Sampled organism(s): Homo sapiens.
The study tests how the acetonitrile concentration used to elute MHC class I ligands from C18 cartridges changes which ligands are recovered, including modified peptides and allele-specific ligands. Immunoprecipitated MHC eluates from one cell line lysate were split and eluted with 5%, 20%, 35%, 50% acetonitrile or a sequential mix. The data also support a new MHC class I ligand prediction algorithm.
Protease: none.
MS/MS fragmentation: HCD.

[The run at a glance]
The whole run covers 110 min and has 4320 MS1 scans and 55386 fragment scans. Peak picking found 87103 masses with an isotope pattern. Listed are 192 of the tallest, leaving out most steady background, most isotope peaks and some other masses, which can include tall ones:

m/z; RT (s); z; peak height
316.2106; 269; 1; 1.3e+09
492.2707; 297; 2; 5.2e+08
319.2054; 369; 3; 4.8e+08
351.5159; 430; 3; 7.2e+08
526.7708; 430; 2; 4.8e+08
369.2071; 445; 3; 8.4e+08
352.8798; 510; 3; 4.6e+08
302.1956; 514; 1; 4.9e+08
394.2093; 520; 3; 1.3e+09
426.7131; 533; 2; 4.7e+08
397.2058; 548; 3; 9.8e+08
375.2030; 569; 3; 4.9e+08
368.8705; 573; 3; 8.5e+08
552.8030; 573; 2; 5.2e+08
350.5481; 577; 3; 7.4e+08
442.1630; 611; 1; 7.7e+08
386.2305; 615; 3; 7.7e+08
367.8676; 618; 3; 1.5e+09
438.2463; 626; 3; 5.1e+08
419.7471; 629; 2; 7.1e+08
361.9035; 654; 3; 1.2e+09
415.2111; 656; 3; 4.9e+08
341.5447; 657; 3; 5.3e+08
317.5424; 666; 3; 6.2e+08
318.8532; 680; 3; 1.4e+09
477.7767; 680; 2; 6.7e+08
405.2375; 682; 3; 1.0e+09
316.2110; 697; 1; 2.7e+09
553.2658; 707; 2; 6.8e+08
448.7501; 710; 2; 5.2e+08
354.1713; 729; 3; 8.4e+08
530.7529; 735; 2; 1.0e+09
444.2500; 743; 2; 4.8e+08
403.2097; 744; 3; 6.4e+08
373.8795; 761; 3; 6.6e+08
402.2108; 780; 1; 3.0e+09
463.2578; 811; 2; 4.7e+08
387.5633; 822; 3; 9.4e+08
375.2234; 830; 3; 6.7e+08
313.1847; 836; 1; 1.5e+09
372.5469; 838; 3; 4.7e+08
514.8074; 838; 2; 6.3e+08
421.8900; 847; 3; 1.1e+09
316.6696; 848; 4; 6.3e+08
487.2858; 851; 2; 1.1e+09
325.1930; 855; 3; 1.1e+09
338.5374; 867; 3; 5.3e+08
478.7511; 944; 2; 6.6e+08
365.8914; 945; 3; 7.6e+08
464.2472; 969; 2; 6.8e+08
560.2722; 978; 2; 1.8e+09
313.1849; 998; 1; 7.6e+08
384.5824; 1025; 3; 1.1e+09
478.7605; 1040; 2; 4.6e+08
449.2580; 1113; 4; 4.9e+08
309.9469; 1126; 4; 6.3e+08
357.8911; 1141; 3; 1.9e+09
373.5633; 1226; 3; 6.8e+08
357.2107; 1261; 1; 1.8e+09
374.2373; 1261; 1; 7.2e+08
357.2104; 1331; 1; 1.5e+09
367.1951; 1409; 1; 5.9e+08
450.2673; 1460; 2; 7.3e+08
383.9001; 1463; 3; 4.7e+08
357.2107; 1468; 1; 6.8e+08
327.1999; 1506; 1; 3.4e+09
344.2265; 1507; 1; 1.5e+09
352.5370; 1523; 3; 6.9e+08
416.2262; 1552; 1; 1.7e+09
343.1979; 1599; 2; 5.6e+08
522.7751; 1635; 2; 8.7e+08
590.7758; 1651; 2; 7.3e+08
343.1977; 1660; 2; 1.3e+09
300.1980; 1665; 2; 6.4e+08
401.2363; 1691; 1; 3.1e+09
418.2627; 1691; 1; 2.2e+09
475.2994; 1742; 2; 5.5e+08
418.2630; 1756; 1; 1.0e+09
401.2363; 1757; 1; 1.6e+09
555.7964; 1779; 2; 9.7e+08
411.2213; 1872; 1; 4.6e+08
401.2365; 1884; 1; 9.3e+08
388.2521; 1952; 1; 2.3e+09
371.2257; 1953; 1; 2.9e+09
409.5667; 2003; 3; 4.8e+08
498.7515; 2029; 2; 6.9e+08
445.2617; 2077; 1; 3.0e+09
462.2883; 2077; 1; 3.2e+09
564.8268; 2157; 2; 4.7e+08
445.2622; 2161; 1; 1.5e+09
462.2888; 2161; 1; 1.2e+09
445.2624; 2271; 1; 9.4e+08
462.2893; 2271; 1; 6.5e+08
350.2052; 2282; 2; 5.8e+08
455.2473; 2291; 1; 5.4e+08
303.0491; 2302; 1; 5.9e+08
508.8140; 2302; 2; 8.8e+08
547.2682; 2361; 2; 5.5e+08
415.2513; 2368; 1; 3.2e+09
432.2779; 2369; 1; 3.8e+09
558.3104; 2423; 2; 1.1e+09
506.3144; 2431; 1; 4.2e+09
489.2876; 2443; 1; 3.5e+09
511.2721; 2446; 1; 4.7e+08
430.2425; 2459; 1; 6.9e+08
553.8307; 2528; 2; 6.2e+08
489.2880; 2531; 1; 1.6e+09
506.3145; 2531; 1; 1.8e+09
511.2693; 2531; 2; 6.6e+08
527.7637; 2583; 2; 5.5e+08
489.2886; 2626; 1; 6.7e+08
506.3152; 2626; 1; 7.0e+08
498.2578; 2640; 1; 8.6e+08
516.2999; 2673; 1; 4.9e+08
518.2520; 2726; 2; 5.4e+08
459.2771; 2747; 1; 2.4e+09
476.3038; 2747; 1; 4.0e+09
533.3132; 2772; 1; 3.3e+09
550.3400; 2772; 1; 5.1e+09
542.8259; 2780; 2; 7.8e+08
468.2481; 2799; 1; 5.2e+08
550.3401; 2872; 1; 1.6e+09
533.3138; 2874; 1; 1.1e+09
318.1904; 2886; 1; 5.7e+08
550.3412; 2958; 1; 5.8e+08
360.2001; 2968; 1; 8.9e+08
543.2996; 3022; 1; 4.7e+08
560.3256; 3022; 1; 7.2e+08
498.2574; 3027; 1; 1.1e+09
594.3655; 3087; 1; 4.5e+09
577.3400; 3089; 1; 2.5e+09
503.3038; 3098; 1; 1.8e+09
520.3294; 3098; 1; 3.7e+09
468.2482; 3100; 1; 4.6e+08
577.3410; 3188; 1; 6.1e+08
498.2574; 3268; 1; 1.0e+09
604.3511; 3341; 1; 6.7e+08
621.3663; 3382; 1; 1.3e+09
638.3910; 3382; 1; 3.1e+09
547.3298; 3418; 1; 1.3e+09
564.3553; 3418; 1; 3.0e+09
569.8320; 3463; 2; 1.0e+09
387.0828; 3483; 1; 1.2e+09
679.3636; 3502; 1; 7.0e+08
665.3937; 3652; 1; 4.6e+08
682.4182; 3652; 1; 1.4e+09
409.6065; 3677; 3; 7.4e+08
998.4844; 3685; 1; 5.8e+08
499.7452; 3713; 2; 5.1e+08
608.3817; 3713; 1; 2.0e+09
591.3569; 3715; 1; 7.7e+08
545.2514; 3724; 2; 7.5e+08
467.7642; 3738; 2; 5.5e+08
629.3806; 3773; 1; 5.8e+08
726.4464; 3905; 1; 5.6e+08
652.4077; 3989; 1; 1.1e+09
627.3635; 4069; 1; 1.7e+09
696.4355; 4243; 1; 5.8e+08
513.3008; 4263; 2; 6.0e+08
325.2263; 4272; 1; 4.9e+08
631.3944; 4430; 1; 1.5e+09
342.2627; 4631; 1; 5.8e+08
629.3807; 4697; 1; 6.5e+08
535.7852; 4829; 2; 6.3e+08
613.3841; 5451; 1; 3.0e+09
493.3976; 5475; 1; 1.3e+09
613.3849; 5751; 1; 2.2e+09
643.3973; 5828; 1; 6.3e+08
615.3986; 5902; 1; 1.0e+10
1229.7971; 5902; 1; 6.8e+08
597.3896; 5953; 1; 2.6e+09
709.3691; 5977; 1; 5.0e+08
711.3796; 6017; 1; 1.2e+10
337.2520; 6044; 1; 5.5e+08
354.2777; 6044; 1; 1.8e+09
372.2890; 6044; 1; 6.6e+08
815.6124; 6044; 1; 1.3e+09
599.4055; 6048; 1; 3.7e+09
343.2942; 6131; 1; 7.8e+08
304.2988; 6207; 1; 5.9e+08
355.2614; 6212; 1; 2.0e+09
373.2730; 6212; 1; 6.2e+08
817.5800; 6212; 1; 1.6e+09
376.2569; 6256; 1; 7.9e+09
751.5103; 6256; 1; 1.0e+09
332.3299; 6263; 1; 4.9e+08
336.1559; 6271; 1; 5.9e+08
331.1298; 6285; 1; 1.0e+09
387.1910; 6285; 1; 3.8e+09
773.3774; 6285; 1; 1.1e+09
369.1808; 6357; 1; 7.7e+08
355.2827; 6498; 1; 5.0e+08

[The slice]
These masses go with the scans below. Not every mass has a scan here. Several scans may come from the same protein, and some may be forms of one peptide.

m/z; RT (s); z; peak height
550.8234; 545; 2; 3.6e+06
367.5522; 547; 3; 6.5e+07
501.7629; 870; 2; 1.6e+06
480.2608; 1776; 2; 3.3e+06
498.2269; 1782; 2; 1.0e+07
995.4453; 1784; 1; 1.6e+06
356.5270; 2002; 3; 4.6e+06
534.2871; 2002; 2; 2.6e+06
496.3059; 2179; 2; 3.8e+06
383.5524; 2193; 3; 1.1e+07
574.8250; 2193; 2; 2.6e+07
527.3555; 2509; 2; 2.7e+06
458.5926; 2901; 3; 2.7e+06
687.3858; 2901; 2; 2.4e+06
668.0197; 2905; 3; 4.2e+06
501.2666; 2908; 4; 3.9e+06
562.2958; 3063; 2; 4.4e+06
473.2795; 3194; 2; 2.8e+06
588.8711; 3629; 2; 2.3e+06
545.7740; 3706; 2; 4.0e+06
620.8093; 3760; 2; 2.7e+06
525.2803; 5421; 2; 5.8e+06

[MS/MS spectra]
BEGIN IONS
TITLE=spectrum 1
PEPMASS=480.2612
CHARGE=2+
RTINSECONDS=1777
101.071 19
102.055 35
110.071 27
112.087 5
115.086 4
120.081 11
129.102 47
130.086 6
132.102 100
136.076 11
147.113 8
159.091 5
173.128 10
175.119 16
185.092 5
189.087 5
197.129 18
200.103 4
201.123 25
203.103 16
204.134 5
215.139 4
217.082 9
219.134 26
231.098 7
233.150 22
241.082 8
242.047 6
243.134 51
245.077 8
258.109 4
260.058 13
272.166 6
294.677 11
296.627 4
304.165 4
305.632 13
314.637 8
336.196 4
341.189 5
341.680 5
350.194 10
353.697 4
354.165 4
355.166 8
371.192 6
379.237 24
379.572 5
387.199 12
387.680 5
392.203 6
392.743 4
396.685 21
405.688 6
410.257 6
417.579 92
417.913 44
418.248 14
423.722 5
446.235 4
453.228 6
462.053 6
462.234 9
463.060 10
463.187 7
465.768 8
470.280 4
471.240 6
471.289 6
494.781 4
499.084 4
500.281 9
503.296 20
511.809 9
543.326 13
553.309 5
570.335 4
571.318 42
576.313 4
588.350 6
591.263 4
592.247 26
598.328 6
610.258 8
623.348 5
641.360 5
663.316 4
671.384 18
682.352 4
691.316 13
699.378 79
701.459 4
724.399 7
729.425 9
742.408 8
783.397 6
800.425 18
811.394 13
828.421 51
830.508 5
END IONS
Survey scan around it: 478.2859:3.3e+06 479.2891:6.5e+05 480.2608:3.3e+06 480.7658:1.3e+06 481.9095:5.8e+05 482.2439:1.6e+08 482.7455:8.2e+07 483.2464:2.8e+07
Fragment assignments: imm(Q) (101.071), imm(E) (102.055), imm(R-NH3) (112.087), y1 (132.102), a2 (203.103), b2 (231.098), y2-H2O (243.134), b6-H2O^2+ (341.189), b6-NH3^2+ (341.680), b6^2+ (350.194), y3-H2O (371.192), b3 (387.199), b4 (500.281), a5 (543.326), b5-H2O (553.309), b5 (571.318), a6 (671.384), b6-NH3 (682.352), b6 (699.378), y6 (729.425), a7 (800.425), b7-NH3 (811.394), b7 (828.421)
Top candidate: TERLAQEL - secure, 99%
Protein: V-type proton ATPase 116 kDa subunit a 3 (TCIRG1, Q13488)

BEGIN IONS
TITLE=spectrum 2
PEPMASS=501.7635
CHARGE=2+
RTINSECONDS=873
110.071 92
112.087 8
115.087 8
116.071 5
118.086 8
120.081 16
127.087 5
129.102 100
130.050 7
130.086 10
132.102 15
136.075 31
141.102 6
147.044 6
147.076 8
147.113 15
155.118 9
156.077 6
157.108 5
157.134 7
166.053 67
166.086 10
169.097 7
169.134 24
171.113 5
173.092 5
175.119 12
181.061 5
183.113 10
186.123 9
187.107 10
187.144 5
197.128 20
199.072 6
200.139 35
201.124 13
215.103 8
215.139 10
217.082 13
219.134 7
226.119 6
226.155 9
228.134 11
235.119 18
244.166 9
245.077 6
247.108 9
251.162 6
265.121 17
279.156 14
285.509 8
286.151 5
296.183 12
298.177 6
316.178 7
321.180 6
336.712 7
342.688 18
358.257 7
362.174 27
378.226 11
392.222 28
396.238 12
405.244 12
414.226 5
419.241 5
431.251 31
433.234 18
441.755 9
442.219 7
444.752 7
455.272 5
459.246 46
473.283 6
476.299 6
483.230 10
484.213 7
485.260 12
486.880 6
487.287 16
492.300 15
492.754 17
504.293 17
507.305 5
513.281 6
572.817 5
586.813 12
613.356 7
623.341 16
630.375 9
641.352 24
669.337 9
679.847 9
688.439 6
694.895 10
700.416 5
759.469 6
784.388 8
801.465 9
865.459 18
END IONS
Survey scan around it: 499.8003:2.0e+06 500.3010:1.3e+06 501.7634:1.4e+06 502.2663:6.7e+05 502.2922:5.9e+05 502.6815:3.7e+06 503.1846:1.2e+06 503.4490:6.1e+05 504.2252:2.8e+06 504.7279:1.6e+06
Fragment assignments: imm(H) (110.071), y1 (166.053), y2-CH4SO (201.124), b2 (235.119), y2 (265.121), y3-CH4SO (298.177), b3-H2O (316.178), b6^2+ (321.180), y3 (362.174), b8^2+ (419.241), y8^2+ (433.234), a5 (476.299), prec-H2O^2+ (492.754), b5 (504.293), a6 (613.356), b6-H2O (623.341), b6 (641.352), y6 (669.337), y8-CH4SO (801.465), y8 (865.459)
Top candidate: HPVLGHPVM[Oxidation] - secure, 99%
Protein: Type 2 DNA topoisomerase 6 subunit B-like (TOP6BL, Q8N6T0)

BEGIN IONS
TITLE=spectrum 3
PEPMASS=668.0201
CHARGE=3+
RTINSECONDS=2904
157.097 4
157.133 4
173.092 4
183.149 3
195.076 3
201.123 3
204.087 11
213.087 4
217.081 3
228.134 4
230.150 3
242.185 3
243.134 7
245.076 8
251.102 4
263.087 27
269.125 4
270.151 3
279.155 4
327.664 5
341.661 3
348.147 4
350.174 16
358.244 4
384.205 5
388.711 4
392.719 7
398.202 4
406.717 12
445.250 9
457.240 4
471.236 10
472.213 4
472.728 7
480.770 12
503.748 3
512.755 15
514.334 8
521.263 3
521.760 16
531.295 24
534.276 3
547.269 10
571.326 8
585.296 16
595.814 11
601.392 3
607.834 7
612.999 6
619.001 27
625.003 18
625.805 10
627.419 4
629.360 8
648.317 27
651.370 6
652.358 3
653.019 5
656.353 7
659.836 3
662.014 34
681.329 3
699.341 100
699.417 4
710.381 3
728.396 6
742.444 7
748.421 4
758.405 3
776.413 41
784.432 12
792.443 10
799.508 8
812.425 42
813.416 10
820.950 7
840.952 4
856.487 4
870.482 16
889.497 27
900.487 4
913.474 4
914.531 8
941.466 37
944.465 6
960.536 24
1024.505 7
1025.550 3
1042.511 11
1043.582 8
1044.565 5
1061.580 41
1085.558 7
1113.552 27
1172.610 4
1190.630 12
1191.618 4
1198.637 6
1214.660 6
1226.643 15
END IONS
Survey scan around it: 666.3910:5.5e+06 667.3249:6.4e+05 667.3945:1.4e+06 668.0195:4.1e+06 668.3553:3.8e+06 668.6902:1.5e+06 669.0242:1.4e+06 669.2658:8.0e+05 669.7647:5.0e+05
Fragment assignments: internal-GV (157.097), internal-TA (173.092), internal-LN (228.134), internal-KT (230.150), internal-IK (242.185), internal-IE (243.134), y2-H2O (245.076), y2 (263.087), b2-NH3 (269.125), b6-NH3^2+ (341.661), b6^2+ (350.174), internal-KTK (358.244), y7^2+ (388.711), b7-NH3^2+ (398.202), b7^2+ (406.717), y8^2+ (445.250), b8^2+ (471.236), b4 (472.213), y9^2+ (480.770), b9-H2O^2+ (512.755), b9^2+ (521.760), y10^2+ (531.295), y5 (547.269), b5 (585.296), y11^2+ (595.814), y17^3+ (625.003), y6 (648.317), y12^2+ (652.358), prec-H2O^3+ (662.014), b6-H2O (681.329), b6 (699.341), b13^2+ (728.396), y7-H2O (758.405), y7 (776.413), a7 (784.432), b14^2+ (792.443), b7 (812.425), b15^2+ (820.950), b16^2+ (870.482), y8 (889.497), a8 (913.474), b8 (941.466), y9 (960.536), b9-H2O (1024.505), b9 (1042.511), y10-H2O (1043.582), y10-NH3 (1044.565), y10 (1061.580), a10 (1085.558), b10 (1113.552), y11-H2O (1172.610), y11 (1190.630), a11 (1198.637), b11 (1226.643)
Top candidate: ERDALNIETAIKTKGVDE - secure, 98%
Protein: Annexin A2 (ANXA2, P07355) (or a close relative)

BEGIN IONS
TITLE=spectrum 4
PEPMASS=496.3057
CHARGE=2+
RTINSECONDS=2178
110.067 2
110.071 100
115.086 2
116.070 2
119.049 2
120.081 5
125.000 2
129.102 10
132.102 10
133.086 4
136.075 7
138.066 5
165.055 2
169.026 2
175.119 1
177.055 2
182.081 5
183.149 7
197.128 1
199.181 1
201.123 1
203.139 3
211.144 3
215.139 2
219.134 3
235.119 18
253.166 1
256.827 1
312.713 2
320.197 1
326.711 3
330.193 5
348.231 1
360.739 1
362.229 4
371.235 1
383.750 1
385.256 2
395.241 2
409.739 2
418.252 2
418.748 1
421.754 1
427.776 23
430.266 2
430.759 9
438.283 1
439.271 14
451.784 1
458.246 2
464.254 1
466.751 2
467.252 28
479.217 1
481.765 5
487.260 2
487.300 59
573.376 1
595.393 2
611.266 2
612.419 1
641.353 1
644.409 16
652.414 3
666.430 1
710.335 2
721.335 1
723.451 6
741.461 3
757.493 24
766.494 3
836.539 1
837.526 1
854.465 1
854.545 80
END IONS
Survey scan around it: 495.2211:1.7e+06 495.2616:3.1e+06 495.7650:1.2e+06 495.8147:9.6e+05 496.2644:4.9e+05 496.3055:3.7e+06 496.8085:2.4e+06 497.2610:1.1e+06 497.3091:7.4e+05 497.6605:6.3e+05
Fragment assignments: imm(H) (110.071), y1 (132.102), internal-PL-CO (183.149), internal-TL-H2O (197.128), y2 (203.139), internal-PL (211.144), internal-TL (215.139), b2 (235.119), b3-H2O (330.193), b7^2+ (395.241), b8-H2O^2+ (421.754), y8^2+ (427.776), b8^2+ (430.759), internal-PLAR (438.283), prec-H2O^2+ (487.300), y5 (573.376), y6 (644.409), internal-PLARTL (652.414), y7 (757.493), y8-H2O (836.539), y8-NH3 (837.526), y8 (854.545)
Top candidate: HPLARTLAL - probable, 90% or HPLLVSGRL - outside chance, 5%
The fragments do not clearly separate these candidates.
Protein: E3 ubiquitin-protein ligase TM129 (TMEM129, A0AVI4)

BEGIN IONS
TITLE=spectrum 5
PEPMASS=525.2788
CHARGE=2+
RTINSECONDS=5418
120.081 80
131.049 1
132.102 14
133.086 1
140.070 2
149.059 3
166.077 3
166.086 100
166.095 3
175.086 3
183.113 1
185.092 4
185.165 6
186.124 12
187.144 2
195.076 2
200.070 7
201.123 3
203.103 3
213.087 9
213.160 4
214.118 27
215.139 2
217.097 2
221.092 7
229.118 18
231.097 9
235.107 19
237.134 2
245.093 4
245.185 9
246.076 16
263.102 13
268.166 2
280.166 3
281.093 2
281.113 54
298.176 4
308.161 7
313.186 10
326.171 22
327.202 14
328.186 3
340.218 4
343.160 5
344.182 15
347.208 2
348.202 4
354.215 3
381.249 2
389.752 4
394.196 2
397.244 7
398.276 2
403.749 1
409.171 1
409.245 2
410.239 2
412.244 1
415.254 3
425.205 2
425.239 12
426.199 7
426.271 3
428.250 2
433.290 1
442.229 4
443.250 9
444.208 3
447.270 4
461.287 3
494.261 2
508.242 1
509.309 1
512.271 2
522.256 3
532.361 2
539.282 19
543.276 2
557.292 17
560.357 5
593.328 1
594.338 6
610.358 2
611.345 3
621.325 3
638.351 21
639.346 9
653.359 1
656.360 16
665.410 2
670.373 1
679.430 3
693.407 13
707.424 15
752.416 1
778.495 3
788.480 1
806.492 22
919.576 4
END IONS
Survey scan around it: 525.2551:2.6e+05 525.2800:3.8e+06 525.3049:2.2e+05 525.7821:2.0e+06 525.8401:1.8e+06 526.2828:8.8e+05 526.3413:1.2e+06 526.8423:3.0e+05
Fragment assignments: imm(F) (120.081), y1 (166.086), internal-IV-CO (185.165), internal-VN-CO (186.124), internal-TI-CO (187.144), internal-LD-CO (201.123), a2 (203.103), b2-H2O (213.087), internal-IV (213.160), internal-VN (214.118), internal-TI (215.139), internal-LD (229.118), b2 (231.097), y2-H2O (263.102), y2 (281.113), internal-VNV (313.186), b3-H2O (326.171), internal-IVN (327.202), internal-VLD (328.186), b3 (344.182), y3 (394.196), a4 (415.254), b4-H2O (425.239), internal-IVNV (426.271), internal-TIVN (428.250), internal-NVLD (442.229), b4 (443.250), b5-H2O (539.282), b5 (557.292), b6-H2O (638.351), b6 (656.360), b7-NH3 (752.416)
Top candidate: ETIVNVLDF - secure, 99%
Protein: Disco-interacting protein 2 homolog B (DIP2B, Q9P265) (or a close relative)

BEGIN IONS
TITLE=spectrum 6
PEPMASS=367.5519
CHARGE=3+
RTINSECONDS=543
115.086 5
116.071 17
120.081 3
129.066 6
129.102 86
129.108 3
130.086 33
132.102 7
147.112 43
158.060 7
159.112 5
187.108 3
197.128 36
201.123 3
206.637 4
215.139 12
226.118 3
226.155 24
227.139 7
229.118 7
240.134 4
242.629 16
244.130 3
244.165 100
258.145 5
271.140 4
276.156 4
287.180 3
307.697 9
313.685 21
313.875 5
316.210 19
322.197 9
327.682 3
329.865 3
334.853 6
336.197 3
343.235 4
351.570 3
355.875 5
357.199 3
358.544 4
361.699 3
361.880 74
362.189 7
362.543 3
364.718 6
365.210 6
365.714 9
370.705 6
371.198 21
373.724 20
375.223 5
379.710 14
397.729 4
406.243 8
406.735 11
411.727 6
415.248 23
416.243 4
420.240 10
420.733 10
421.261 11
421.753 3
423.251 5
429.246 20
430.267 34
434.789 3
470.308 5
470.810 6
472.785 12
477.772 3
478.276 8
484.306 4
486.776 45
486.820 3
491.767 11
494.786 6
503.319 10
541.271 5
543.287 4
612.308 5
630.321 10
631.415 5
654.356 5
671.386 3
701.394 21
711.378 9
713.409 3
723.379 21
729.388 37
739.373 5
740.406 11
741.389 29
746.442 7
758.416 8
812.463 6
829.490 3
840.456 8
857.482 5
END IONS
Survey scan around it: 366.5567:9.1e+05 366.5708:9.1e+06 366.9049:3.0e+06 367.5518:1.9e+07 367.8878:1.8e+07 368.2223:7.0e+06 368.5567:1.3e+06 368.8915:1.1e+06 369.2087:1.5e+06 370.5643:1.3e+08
Fragment assignments: y1-H2O (129.102), y1-NH3 (130.086), y1 (147.112), internal-SV-CO (159.112), internal-SV (187.108), internal-VP (197.128), internal-LS (201.123), y2-H2O (226.155), y2-NH3 (227.139), internal-GLS-H2O (240.134), b4-NH3^2+ (242.629), y2 (244.165), internal-GLS (258.145), b5-NH3^2+ (271.140), b6-NH3^2+ (327.682), b6^2+ (336.197), y3 (343.235), prec-NH3^3+ (361.880), b7-H2O^2+ (370.705), b7-NH3^2+ (371.198), b7^2+ (379.710), b8-H2O^2+ (420.240), b8-NH3^2+ (420.733), b8^2+ (429.246), y4 (430.267), b9^2+ (477.772), y9^2+ (486.776), b5-NH3 (541.271), b6-NH3 (654.356), b6 (671.386), b7-H2O (740.406), b7-NH3 (741.389), b7 (758.416), a8 (829.490), b8-NH3 (840.456), b8 (857.482)
Top candidate: KTRDGLSVPK - secure, 99%
Protein: UPF0688 protein C1orf174 (C1orf174, Q8IYL3)

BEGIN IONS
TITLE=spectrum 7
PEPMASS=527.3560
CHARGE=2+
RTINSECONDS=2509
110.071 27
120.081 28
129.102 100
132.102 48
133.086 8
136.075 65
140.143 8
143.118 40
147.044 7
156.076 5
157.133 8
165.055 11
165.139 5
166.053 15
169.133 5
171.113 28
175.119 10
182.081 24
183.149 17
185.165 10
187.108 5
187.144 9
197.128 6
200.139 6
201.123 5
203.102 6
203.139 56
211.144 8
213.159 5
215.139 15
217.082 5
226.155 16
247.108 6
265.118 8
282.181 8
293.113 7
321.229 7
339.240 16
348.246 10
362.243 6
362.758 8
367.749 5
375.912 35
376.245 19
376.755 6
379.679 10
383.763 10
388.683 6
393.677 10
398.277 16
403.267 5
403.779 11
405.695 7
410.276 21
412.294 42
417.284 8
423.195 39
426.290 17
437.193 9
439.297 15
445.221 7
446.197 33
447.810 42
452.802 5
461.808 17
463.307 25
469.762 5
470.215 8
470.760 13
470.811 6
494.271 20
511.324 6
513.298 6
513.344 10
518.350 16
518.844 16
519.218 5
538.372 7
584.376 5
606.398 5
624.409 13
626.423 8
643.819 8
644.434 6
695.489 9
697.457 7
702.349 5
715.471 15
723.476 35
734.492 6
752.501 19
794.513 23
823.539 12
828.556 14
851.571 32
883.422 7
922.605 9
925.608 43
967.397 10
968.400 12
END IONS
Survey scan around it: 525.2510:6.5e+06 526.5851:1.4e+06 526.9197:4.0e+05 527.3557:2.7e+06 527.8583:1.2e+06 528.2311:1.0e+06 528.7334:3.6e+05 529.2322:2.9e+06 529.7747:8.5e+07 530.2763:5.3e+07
Fragment assignments: y1 (132.102), y2 (203.139), b2 (226.155), internal-PIA (282.181), b3-H2O (321.229), b3 (339.240), b7-H2O^2+ (367.749), b7^2+ (376.755), b4 (410.276), b8-H2O^2+ (417.284), b8^2+ (426.290), b9-H2O^2+ (452.802), b9^2+ (461.808), y9^2+ (463.307), internal-PIAKT (511.324), prec-H2O^2+ (518.350), prec-NH3^2+ (518.844), b5 (538.372), internal-PIAKTL (624.409), y6-H2O (626.423), y6 (644.434), y7-H2O (697.457), y7 (715.471), b7-H2O (734.492), b7 (752.501), y8 (828.556), b8 (851.571), b9 (922.605), y9 (925.608)
Top candidate: KPIAKTLVAL - secure, 99%
Protein: Zinc finger protein 318 (ZNF318, Q5VUA4)

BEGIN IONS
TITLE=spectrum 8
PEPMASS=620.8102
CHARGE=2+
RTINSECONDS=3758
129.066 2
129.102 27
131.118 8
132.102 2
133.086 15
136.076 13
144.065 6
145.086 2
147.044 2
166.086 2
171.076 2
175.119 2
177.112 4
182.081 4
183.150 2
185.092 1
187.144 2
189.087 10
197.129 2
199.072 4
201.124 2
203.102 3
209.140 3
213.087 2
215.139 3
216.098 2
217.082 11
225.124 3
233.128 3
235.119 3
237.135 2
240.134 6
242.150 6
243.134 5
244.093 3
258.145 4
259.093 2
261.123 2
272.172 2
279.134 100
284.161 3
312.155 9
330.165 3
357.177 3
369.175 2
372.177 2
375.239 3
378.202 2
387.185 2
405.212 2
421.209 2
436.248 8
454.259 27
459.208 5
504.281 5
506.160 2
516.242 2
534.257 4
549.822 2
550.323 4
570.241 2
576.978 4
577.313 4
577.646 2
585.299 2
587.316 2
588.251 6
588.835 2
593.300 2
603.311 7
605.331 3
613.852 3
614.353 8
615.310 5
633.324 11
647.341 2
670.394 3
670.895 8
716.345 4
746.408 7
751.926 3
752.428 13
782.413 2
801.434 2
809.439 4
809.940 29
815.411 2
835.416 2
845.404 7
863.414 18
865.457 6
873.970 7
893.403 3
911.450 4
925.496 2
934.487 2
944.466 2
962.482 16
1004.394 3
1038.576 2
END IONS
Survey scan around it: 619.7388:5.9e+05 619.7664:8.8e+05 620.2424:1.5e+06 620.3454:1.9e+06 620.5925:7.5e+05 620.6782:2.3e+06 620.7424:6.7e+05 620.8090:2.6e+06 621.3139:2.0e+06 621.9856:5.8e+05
Fragment assignments: imm(Y) (136.076), y1 (182.081), a2 (189.087), b2-H2O (199.072), b2 (217.082), y2-H2O (261.123), y2 (279.134), b3-H2O (312.155), b3 (330.165), internal-EEK-H2O (369.175), internal-IEE (372.177), internal-KFV (375.239), y3 (378.202), internal-EEK (387.185), internal-EKF (405.212), b4 (459.208), internal-EKFV (504.281), internal-EEKF (534.257), b5-H2O (570.241), b5 (588.251), b6 (716.345), y6 (782.413), a7 (835.416), b7-H2O (845.404), b7 (863.414), y7 (911.450), a8 (934.487), b8-H2O (944.466), b8 (962.482)
Top candidate: DTIEEKFVPY - secure, 99%
Protein: Ran-binding protein 6 (RANBP6, O60518)

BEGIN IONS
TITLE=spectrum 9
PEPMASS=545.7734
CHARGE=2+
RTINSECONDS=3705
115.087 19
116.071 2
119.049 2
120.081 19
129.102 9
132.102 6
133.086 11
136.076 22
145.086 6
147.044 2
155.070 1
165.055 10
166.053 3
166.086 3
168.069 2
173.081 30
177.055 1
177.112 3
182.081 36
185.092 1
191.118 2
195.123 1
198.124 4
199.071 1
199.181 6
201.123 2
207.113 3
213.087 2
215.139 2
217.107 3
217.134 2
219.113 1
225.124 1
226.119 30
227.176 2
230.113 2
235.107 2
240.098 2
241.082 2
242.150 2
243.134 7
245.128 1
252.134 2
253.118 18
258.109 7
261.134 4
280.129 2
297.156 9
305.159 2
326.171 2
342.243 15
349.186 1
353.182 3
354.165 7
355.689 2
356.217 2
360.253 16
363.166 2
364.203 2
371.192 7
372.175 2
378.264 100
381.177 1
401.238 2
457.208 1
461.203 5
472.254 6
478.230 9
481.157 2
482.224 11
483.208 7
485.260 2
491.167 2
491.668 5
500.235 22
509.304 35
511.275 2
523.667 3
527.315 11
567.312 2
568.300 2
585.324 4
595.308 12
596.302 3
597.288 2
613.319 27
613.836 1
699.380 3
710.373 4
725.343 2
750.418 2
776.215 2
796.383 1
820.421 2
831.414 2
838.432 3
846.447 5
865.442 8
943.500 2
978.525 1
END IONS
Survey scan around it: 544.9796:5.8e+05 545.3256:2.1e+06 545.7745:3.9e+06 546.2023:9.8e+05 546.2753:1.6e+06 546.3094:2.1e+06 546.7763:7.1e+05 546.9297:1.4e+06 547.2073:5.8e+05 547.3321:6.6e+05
Fragment assignments: imm(Y) (136.076), y1 (182.081), a2 (230.113), y2-H2O (235.107), b2-H2O (240.098), b2-NH3 (241.082), y2 (253.118), b2 (258.109), internal-PQA (297.156), b3-H2O (353.182), b3-NH3 (354.165), internal-LEI (356.217), y3-H2O (363.166), b3 (371.192), internal-ELE (372.175), y3 (381.177), y4-NH3 (461.203), y4 (478.230), b4-H2O (482.224), b4-NH3 (483.208), internal-ELEI (485.260), b4 (500.235), a5 (585.324), b5-H2O (595.308), b5 (613.319), b6 (710.373), b7-H2O (820.421), b7 (838.432)
Top candidate: QELEIPQAY - secure, 99%
Protein: PAN2-PAN3 deadenylation complex catalytic subunit PAN2 (PAN2, Q504Q3)

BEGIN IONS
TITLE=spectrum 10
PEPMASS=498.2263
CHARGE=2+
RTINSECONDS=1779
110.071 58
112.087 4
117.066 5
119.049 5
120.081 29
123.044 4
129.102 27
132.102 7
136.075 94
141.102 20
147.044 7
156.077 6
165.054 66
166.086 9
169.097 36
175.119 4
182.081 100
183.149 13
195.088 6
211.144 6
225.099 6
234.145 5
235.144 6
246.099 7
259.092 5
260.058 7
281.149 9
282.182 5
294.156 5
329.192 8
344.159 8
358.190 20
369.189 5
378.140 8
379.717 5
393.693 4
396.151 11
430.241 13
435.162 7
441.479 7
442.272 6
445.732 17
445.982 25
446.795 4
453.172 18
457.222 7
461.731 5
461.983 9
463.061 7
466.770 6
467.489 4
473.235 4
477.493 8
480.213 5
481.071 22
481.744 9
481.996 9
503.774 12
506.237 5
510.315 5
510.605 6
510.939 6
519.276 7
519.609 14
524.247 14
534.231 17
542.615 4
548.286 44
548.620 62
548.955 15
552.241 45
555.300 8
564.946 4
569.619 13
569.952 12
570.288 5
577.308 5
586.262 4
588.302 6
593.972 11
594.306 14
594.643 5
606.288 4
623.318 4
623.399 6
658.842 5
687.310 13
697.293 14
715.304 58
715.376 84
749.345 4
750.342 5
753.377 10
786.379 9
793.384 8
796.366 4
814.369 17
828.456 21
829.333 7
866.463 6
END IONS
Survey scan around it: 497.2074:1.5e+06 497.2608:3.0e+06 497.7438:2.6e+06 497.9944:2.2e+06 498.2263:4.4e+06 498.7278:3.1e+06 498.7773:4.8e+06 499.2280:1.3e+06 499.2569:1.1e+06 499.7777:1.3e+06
Fragment assignments: imm(H) (110.071), imm(Y) (136.075), y1 (182.081), b2 (259.092), y2 (281.149), internal-HGV (294.156), b3-H2O (378.140), b3 (396.151), b4-H2O (435.162), b4 (453.172), internal-HGVY (457.222), a5 (524.247), b5-H2O (534.231), b5 (552.241), a6 (687.310), b6-H2O (697.293), b6 (715.304), a7 (786.379), b7-H2O (796.366), b7 (814.369)
Top candidate: EEHGVYVY - secure, 99%
Protein: PAN2-PAN3 deadenylation complex catalytic subunit PAN2 (PAN2, Q504Q3)

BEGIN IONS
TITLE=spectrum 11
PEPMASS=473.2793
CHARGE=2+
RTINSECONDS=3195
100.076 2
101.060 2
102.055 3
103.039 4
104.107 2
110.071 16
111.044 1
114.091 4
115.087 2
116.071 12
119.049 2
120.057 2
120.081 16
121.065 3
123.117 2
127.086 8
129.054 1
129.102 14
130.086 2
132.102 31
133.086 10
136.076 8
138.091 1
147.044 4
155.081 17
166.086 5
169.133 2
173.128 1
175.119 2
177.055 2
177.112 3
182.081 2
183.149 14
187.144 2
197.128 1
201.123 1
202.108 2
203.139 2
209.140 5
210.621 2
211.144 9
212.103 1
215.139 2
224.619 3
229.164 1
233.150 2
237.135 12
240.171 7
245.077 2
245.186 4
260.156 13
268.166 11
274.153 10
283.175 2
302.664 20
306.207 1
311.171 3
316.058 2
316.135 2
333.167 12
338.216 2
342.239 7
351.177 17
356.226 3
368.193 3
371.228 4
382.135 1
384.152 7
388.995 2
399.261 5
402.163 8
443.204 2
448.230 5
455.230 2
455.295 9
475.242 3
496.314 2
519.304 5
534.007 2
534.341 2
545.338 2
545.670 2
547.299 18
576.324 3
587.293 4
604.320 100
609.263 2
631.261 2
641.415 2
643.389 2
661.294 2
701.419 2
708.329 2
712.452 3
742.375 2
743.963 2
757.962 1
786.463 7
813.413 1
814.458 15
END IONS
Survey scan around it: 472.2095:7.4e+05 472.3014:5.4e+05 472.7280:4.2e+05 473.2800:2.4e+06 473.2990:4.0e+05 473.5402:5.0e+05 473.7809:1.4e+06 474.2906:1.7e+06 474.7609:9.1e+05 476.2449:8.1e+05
Fragment assignments: imm(H) (110.071), y1-H2O (114.091), internal-GP-CO (127.086), y1 (132.102), internal-GP (155.081), internal-PV-CO (169.133), internal-PL-CO (183.149), internal-PV (197.128), a2 (209.140), internal-PL (211.144), internal-NP (212.103), b4^2+ (224.619), b2 (237.135), y2 (245.186), internal-GPL (268.166), b5^2+ (274.153), b6^2+ (302.664), internal-VNP (311.171), b3-H2O (333.167), y3 (342.239), b3 (351.177), internal-NPVG (368.193), y4 (399.261), b4 (448.230), a5 (519.304), b5 (547.299), a6 (576.324), b6-NH3 (587.293), b6 (604.320), a8 (786.463), b8 (814.458)
Top candidate: HVNPVGPLL - secure, 99%
Protein: PAN2-PAN3 deadenylation complex catalytic subunit PAN2 (PAN2, Q504Q3)

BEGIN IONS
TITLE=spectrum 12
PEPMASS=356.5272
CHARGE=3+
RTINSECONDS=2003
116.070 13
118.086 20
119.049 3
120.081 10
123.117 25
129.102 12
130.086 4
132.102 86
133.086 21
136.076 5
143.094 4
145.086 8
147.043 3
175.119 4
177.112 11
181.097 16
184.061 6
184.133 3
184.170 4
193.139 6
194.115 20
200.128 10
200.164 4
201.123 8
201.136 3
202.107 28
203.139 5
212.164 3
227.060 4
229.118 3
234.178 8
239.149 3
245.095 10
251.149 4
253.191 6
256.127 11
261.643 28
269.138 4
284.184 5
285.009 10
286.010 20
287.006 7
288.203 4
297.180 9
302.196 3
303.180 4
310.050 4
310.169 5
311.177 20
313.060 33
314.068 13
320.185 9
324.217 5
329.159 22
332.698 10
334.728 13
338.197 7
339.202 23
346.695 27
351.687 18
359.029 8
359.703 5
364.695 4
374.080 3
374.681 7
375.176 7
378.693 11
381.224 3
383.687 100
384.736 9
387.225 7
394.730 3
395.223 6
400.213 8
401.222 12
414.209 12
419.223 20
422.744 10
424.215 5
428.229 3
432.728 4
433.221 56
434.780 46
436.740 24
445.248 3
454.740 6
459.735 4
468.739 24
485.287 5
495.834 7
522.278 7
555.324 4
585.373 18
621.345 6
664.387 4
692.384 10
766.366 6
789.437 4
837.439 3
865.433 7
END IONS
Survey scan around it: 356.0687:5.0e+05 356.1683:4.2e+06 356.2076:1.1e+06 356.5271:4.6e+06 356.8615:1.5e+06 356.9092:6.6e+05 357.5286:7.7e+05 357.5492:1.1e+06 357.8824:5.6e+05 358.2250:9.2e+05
Fragment assignments: y1 (132.102), b2-CH4SO (181.097), y2 (203.139), b2 (245.095), b6-H2O^2+ (374.681), b6-NH3^2+ (375.176), b6^2+ (383.687), b7-H2O^2+ (424.215), b7^2+ (433.221), b8-H2O^2+ (459.735), b8^2+ (468.739), internal-HLRD (522.278), y5-H2O (555.324), b6 (766.366), a7 (837.439), b7 (865.433)
Top candidate: M[Oxidation]PHLRDVAL - probable, 95%
Protein: Insulin receptor-related protein (INSRR, P14616)

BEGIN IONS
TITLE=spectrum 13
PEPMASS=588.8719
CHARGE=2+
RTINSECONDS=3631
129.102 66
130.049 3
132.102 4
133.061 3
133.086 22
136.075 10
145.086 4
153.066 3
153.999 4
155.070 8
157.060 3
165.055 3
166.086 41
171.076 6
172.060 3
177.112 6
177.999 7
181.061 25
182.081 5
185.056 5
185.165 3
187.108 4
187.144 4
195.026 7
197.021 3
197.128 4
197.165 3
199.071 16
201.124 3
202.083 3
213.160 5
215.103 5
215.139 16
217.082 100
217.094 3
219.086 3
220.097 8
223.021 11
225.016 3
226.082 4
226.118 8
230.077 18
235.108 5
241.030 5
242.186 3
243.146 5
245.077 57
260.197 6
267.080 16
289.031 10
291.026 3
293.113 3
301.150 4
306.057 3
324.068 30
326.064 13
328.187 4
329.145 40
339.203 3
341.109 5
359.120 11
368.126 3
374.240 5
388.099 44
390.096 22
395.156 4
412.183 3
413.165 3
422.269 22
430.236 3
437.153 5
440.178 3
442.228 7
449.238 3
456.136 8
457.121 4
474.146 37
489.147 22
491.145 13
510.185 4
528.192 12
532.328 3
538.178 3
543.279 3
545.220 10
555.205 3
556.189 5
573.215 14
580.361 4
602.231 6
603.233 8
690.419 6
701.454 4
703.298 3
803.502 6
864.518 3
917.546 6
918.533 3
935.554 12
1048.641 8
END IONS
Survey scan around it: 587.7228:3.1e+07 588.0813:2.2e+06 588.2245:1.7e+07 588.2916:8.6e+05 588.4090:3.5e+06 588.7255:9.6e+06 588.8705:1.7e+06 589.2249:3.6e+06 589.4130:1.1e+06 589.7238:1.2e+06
Fragment assignments: y1 (132.102), imm(Y) (136.075), b2 (242.186), y2 (260.197), y3 (374.240), prec-NH3^2+ (580.361), b6 (690.419), y6 (701.454), b7 (803.502), y7 (864.518), b8 (917.546), y8-NH3 (918.533), y8 (935.554), y9 (1048.641)
Top candidate: KLAYTLLNKL - probable, 90%
Protein: Disco-interacting protein 2 homolog B (DIP2B, Q9P265) (or a close relative)

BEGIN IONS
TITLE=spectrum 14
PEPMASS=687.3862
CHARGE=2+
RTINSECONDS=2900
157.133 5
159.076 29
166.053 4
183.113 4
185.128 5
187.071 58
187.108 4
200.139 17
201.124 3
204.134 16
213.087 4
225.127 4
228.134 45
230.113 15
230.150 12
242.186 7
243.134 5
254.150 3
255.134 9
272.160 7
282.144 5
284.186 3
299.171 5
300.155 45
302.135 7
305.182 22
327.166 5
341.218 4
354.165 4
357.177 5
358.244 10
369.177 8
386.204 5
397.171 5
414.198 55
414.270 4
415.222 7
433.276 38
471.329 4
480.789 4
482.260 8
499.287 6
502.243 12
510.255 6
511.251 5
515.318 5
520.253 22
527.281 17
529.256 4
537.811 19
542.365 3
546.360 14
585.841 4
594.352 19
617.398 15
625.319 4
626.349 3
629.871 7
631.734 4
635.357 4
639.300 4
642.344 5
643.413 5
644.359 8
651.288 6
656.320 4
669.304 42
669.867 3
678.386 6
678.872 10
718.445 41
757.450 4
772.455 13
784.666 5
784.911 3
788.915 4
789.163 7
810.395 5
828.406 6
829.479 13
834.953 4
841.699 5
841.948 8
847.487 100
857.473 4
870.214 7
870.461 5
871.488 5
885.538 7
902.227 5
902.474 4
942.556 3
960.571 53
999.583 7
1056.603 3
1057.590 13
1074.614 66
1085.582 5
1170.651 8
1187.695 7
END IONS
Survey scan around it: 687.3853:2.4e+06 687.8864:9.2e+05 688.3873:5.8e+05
Fragment assignments: internal-AL-CO (157.133), a2 (159.076), internal-AL (185.128), b2 (187.071), y2-NH3 (187.108), internal-LN-CO (200.139), y2 (204.134), internal-LN (228.134), internal-KT (230.150), internal-IK (242.186), internal-IE (243.134), a3 (272.160), b3-H2O (282.144), internal-ALN (299.171), b3 (300.155), internal-ETA (302.135), y3 (305.182), internal-LNI (341.218), internal-NIE (357.177), internal-KTK (358.244), a4 (386.204), b4-NH3 (397.171), b4 (414.198), internal-TAIK (414.270), y4 (433.276), internal-IKTK (471.329), y9^2+ (480.789), a5 (499.287), b5-NH3 (510.255), b5 (527.281), y10^2+ (537.811), y5 (546.360), y11-NH3^2+ (585.841), y11^2+ (594.352), y6 (617.398), y12^2+ (629.871), b6-NH3 (639.300), b6 (656.320), prec-H2O^2+ (678.386), prec-NH3^2+ (678.872), y7 (718.445), b8-H2O (810.395), b8 (828.406), y8-H2O (829.479), y8 (847.487), y9-H2O (942.556), y9 (960.571), y10-H2O (1056.603), y10-NH3 (1057.590), y10 (1074.614), y11 (1187.695)
Top candidate: DALNIETAIKTKG - secure, 99%
Protein: Annexin A2 (ANXA2, P07355) (or a close relative)

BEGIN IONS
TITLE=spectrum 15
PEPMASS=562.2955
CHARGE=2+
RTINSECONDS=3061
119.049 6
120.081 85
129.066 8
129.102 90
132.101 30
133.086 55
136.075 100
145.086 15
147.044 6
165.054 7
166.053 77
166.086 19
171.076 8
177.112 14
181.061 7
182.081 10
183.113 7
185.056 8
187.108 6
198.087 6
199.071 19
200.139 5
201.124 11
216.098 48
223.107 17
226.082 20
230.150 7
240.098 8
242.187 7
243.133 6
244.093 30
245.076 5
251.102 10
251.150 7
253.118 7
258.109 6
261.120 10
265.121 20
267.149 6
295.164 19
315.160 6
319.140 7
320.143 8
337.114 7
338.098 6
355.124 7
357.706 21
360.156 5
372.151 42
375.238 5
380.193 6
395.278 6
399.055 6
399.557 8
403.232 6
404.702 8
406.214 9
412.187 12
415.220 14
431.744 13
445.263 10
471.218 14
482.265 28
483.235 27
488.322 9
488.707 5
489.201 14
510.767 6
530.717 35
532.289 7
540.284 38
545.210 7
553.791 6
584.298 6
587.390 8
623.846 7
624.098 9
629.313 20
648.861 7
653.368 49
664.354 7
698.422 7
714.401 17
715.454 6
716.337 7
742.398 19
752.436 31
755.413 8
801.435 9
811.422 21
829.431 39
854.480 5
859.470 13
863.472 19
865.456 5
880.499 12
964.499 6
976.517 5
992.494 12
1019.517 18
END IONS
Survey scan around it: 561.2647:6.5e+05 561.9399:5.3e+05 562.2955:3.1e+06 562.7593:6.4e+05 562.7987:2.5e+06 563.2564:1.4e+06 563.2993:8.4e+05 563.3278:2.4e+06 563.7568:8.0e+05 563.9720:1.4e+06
Fragment assignments: imm(F) (120.081), y1 (166.053), y2-CH4SO (201.124), a2 (216.098), b2-H2O (226.082), b2 (244.093), y2 (265.121), b3-NH3 (355.124), b3 (372.151), internal-KFV (375.238), y3 (412.187), b4 (471.218), internal-VLKF (488.322), y4 (540.284), b5 (584.298), y5 (653.368), y6 (752.436), b7 (859.470), y7-NH3 (863.472), y7 (880.499)
Top candidate: NEQVLKFVM[Oxidation] - secure, 99%
Protein: Insulin receptor-related protein (INSRR, P14616) (or a close relative)

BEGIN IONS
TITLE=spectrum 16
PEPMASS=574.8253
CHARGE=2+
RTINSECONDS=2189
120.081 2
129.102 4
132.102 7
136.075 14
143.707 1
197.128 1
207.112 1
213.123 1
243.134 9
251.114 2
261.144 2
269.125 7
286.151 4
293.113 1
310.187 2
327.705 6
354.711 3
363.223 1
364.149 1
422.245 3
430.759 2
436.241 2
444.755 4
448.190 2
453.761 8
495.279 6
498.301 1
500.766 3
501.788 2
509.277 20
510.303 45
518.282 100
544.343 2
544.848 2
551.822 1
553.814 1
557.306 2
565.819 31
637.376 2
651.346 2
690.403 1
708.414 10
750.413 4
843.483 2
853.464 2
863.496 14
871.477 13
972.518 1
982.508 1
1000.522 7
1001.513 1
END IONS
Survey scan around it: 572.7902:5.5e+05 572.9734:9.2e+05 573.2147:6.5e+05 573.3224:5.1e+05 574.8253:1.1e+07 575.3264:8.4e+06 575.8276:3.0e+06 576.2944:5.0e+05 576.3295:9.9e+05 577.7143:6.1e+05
Fragment assignments: y1 (132.102), imm(Y) (136.075), y2-H2O (243.134), y2 (261.144), b2-NH3 (269.125), b2 (286.151), internal-YE (293.113), b5^2+ (327.705), b6-NH3^2+ (354.711), b6^2+ (363.223), internal-AYE (364.149), b7-NH3^2+ (436.241), b7^2+ (444.755), b4 (498.301), b8-NH3^2+ (500.766), y8-NH3^2+ (501.788), b8^2+ (509.277), y8^2+ (510.303), prec-H2O^2+ (565.819), b5-NH3 (637.376), y5 (651.346), b6-NH3 (708.414), y6 (750.413), y7 (863.496), b7-NH3 (871.477), b8-NH3 (1000.522)
Top candidate: ERLVRAYEL - secure, 99%
Protein: Opioid growth factor receptor (OGFR, Q9NZT2)

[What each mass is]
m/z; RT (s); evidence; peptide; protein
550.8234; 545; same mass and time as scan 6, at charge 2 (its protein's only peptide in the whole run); KTRDGLSVPK; C1orf174 (rests on one peptide)
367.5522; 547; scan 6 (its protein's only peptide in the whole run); KTRDGLSVPK; C1orf174 (rests on one peptide)
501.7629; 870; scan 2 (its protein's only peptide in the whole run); HPVLGHPVM[Oxidation]; TOP6BL (rests on one peptide)
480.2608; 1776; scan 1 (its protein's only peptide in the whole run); TERLAQEL; TCIRG1 (rests on one peptide)
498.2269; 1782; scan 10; EEHGVYVY; PAN2
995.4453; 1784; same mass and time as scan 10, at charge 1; EEHGVYVY; PAN2
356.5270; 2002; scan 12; M[Oxidation]PHLRDVAL; INSRR
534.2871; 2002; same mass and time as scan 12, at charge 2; M[Oxidation]PHLRDVAL; INSRR
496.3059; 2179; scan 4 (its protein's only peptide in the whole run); HPLARTLAL; TMEM129 (rests on one peptide)
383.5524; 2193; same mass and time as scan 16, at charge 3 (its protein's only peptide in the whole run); ERLVRAYEL; OGFR (rests on one peptide)
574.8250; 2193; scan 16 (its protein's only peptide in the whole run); ERLVRAYEL; OGFR (rests on one peptide)
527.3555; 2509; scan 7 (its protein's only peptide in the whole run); KPIAKTLVAL; ZNF318 (rests on one peptide)
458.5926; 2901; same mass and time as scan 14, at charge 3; DALNIETAIKTKG; ANXA2 (or a close relative)
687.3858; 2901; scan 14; DALNIETAIKTKG; ANXA2 (or a close relative)
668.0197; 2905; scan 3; ERDALNIETAIKTKGVDE; ANXA2 (or a close relative)
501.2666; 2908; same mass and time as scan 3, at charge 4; ERDALNIETAIKTKGVDE; ANXA2 (or a close relative)
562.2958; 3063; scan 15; NEQVLKFVM[Oxidation]; INSRR (or a close relative)
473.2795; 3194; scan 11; HVNPVGPLL; PAN2
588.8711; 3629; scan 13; KLAYTLLNKL; DIP2B (or a close relative)
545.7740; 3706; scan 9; QELEIPQAY; PAN2
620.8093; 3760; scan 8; DTIEEKFVPY; RANBP6
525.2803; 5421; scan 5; ETIVNVLDF; DIP2B (or a close relative)

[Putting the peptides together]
- Scans 3 and 14: 2 peptides of Annexin A2 (ANXA2, P07355). These scans cover residues 36-53 of its 339 residues. Each could also come from a close relative.
- Scans 5 and 13: 2 peptides of Disco-interacting protein 2 homolog B (DIP2B, Q9P265). These scans cover residues 380-389 and 553-561 of its 1576 residues. Each could also come from a close relative.
- Scans 9, 10 and 11: 3 peptides of PAN2-PAN3 deadenylation complex catalytic subunit PAN2 (PAN2, Q504Q3). These scans cover residues 325-333, 629-637 and 843-850 of its 1202 residues.
- Scans 12 and 15: 2 peptides of Insulin receptor-related protein (INSRR, P14616). These scans cover residues 120-128 and 1198-1206 of its 1297 residues. 1 of the peptides could also come from a close relative.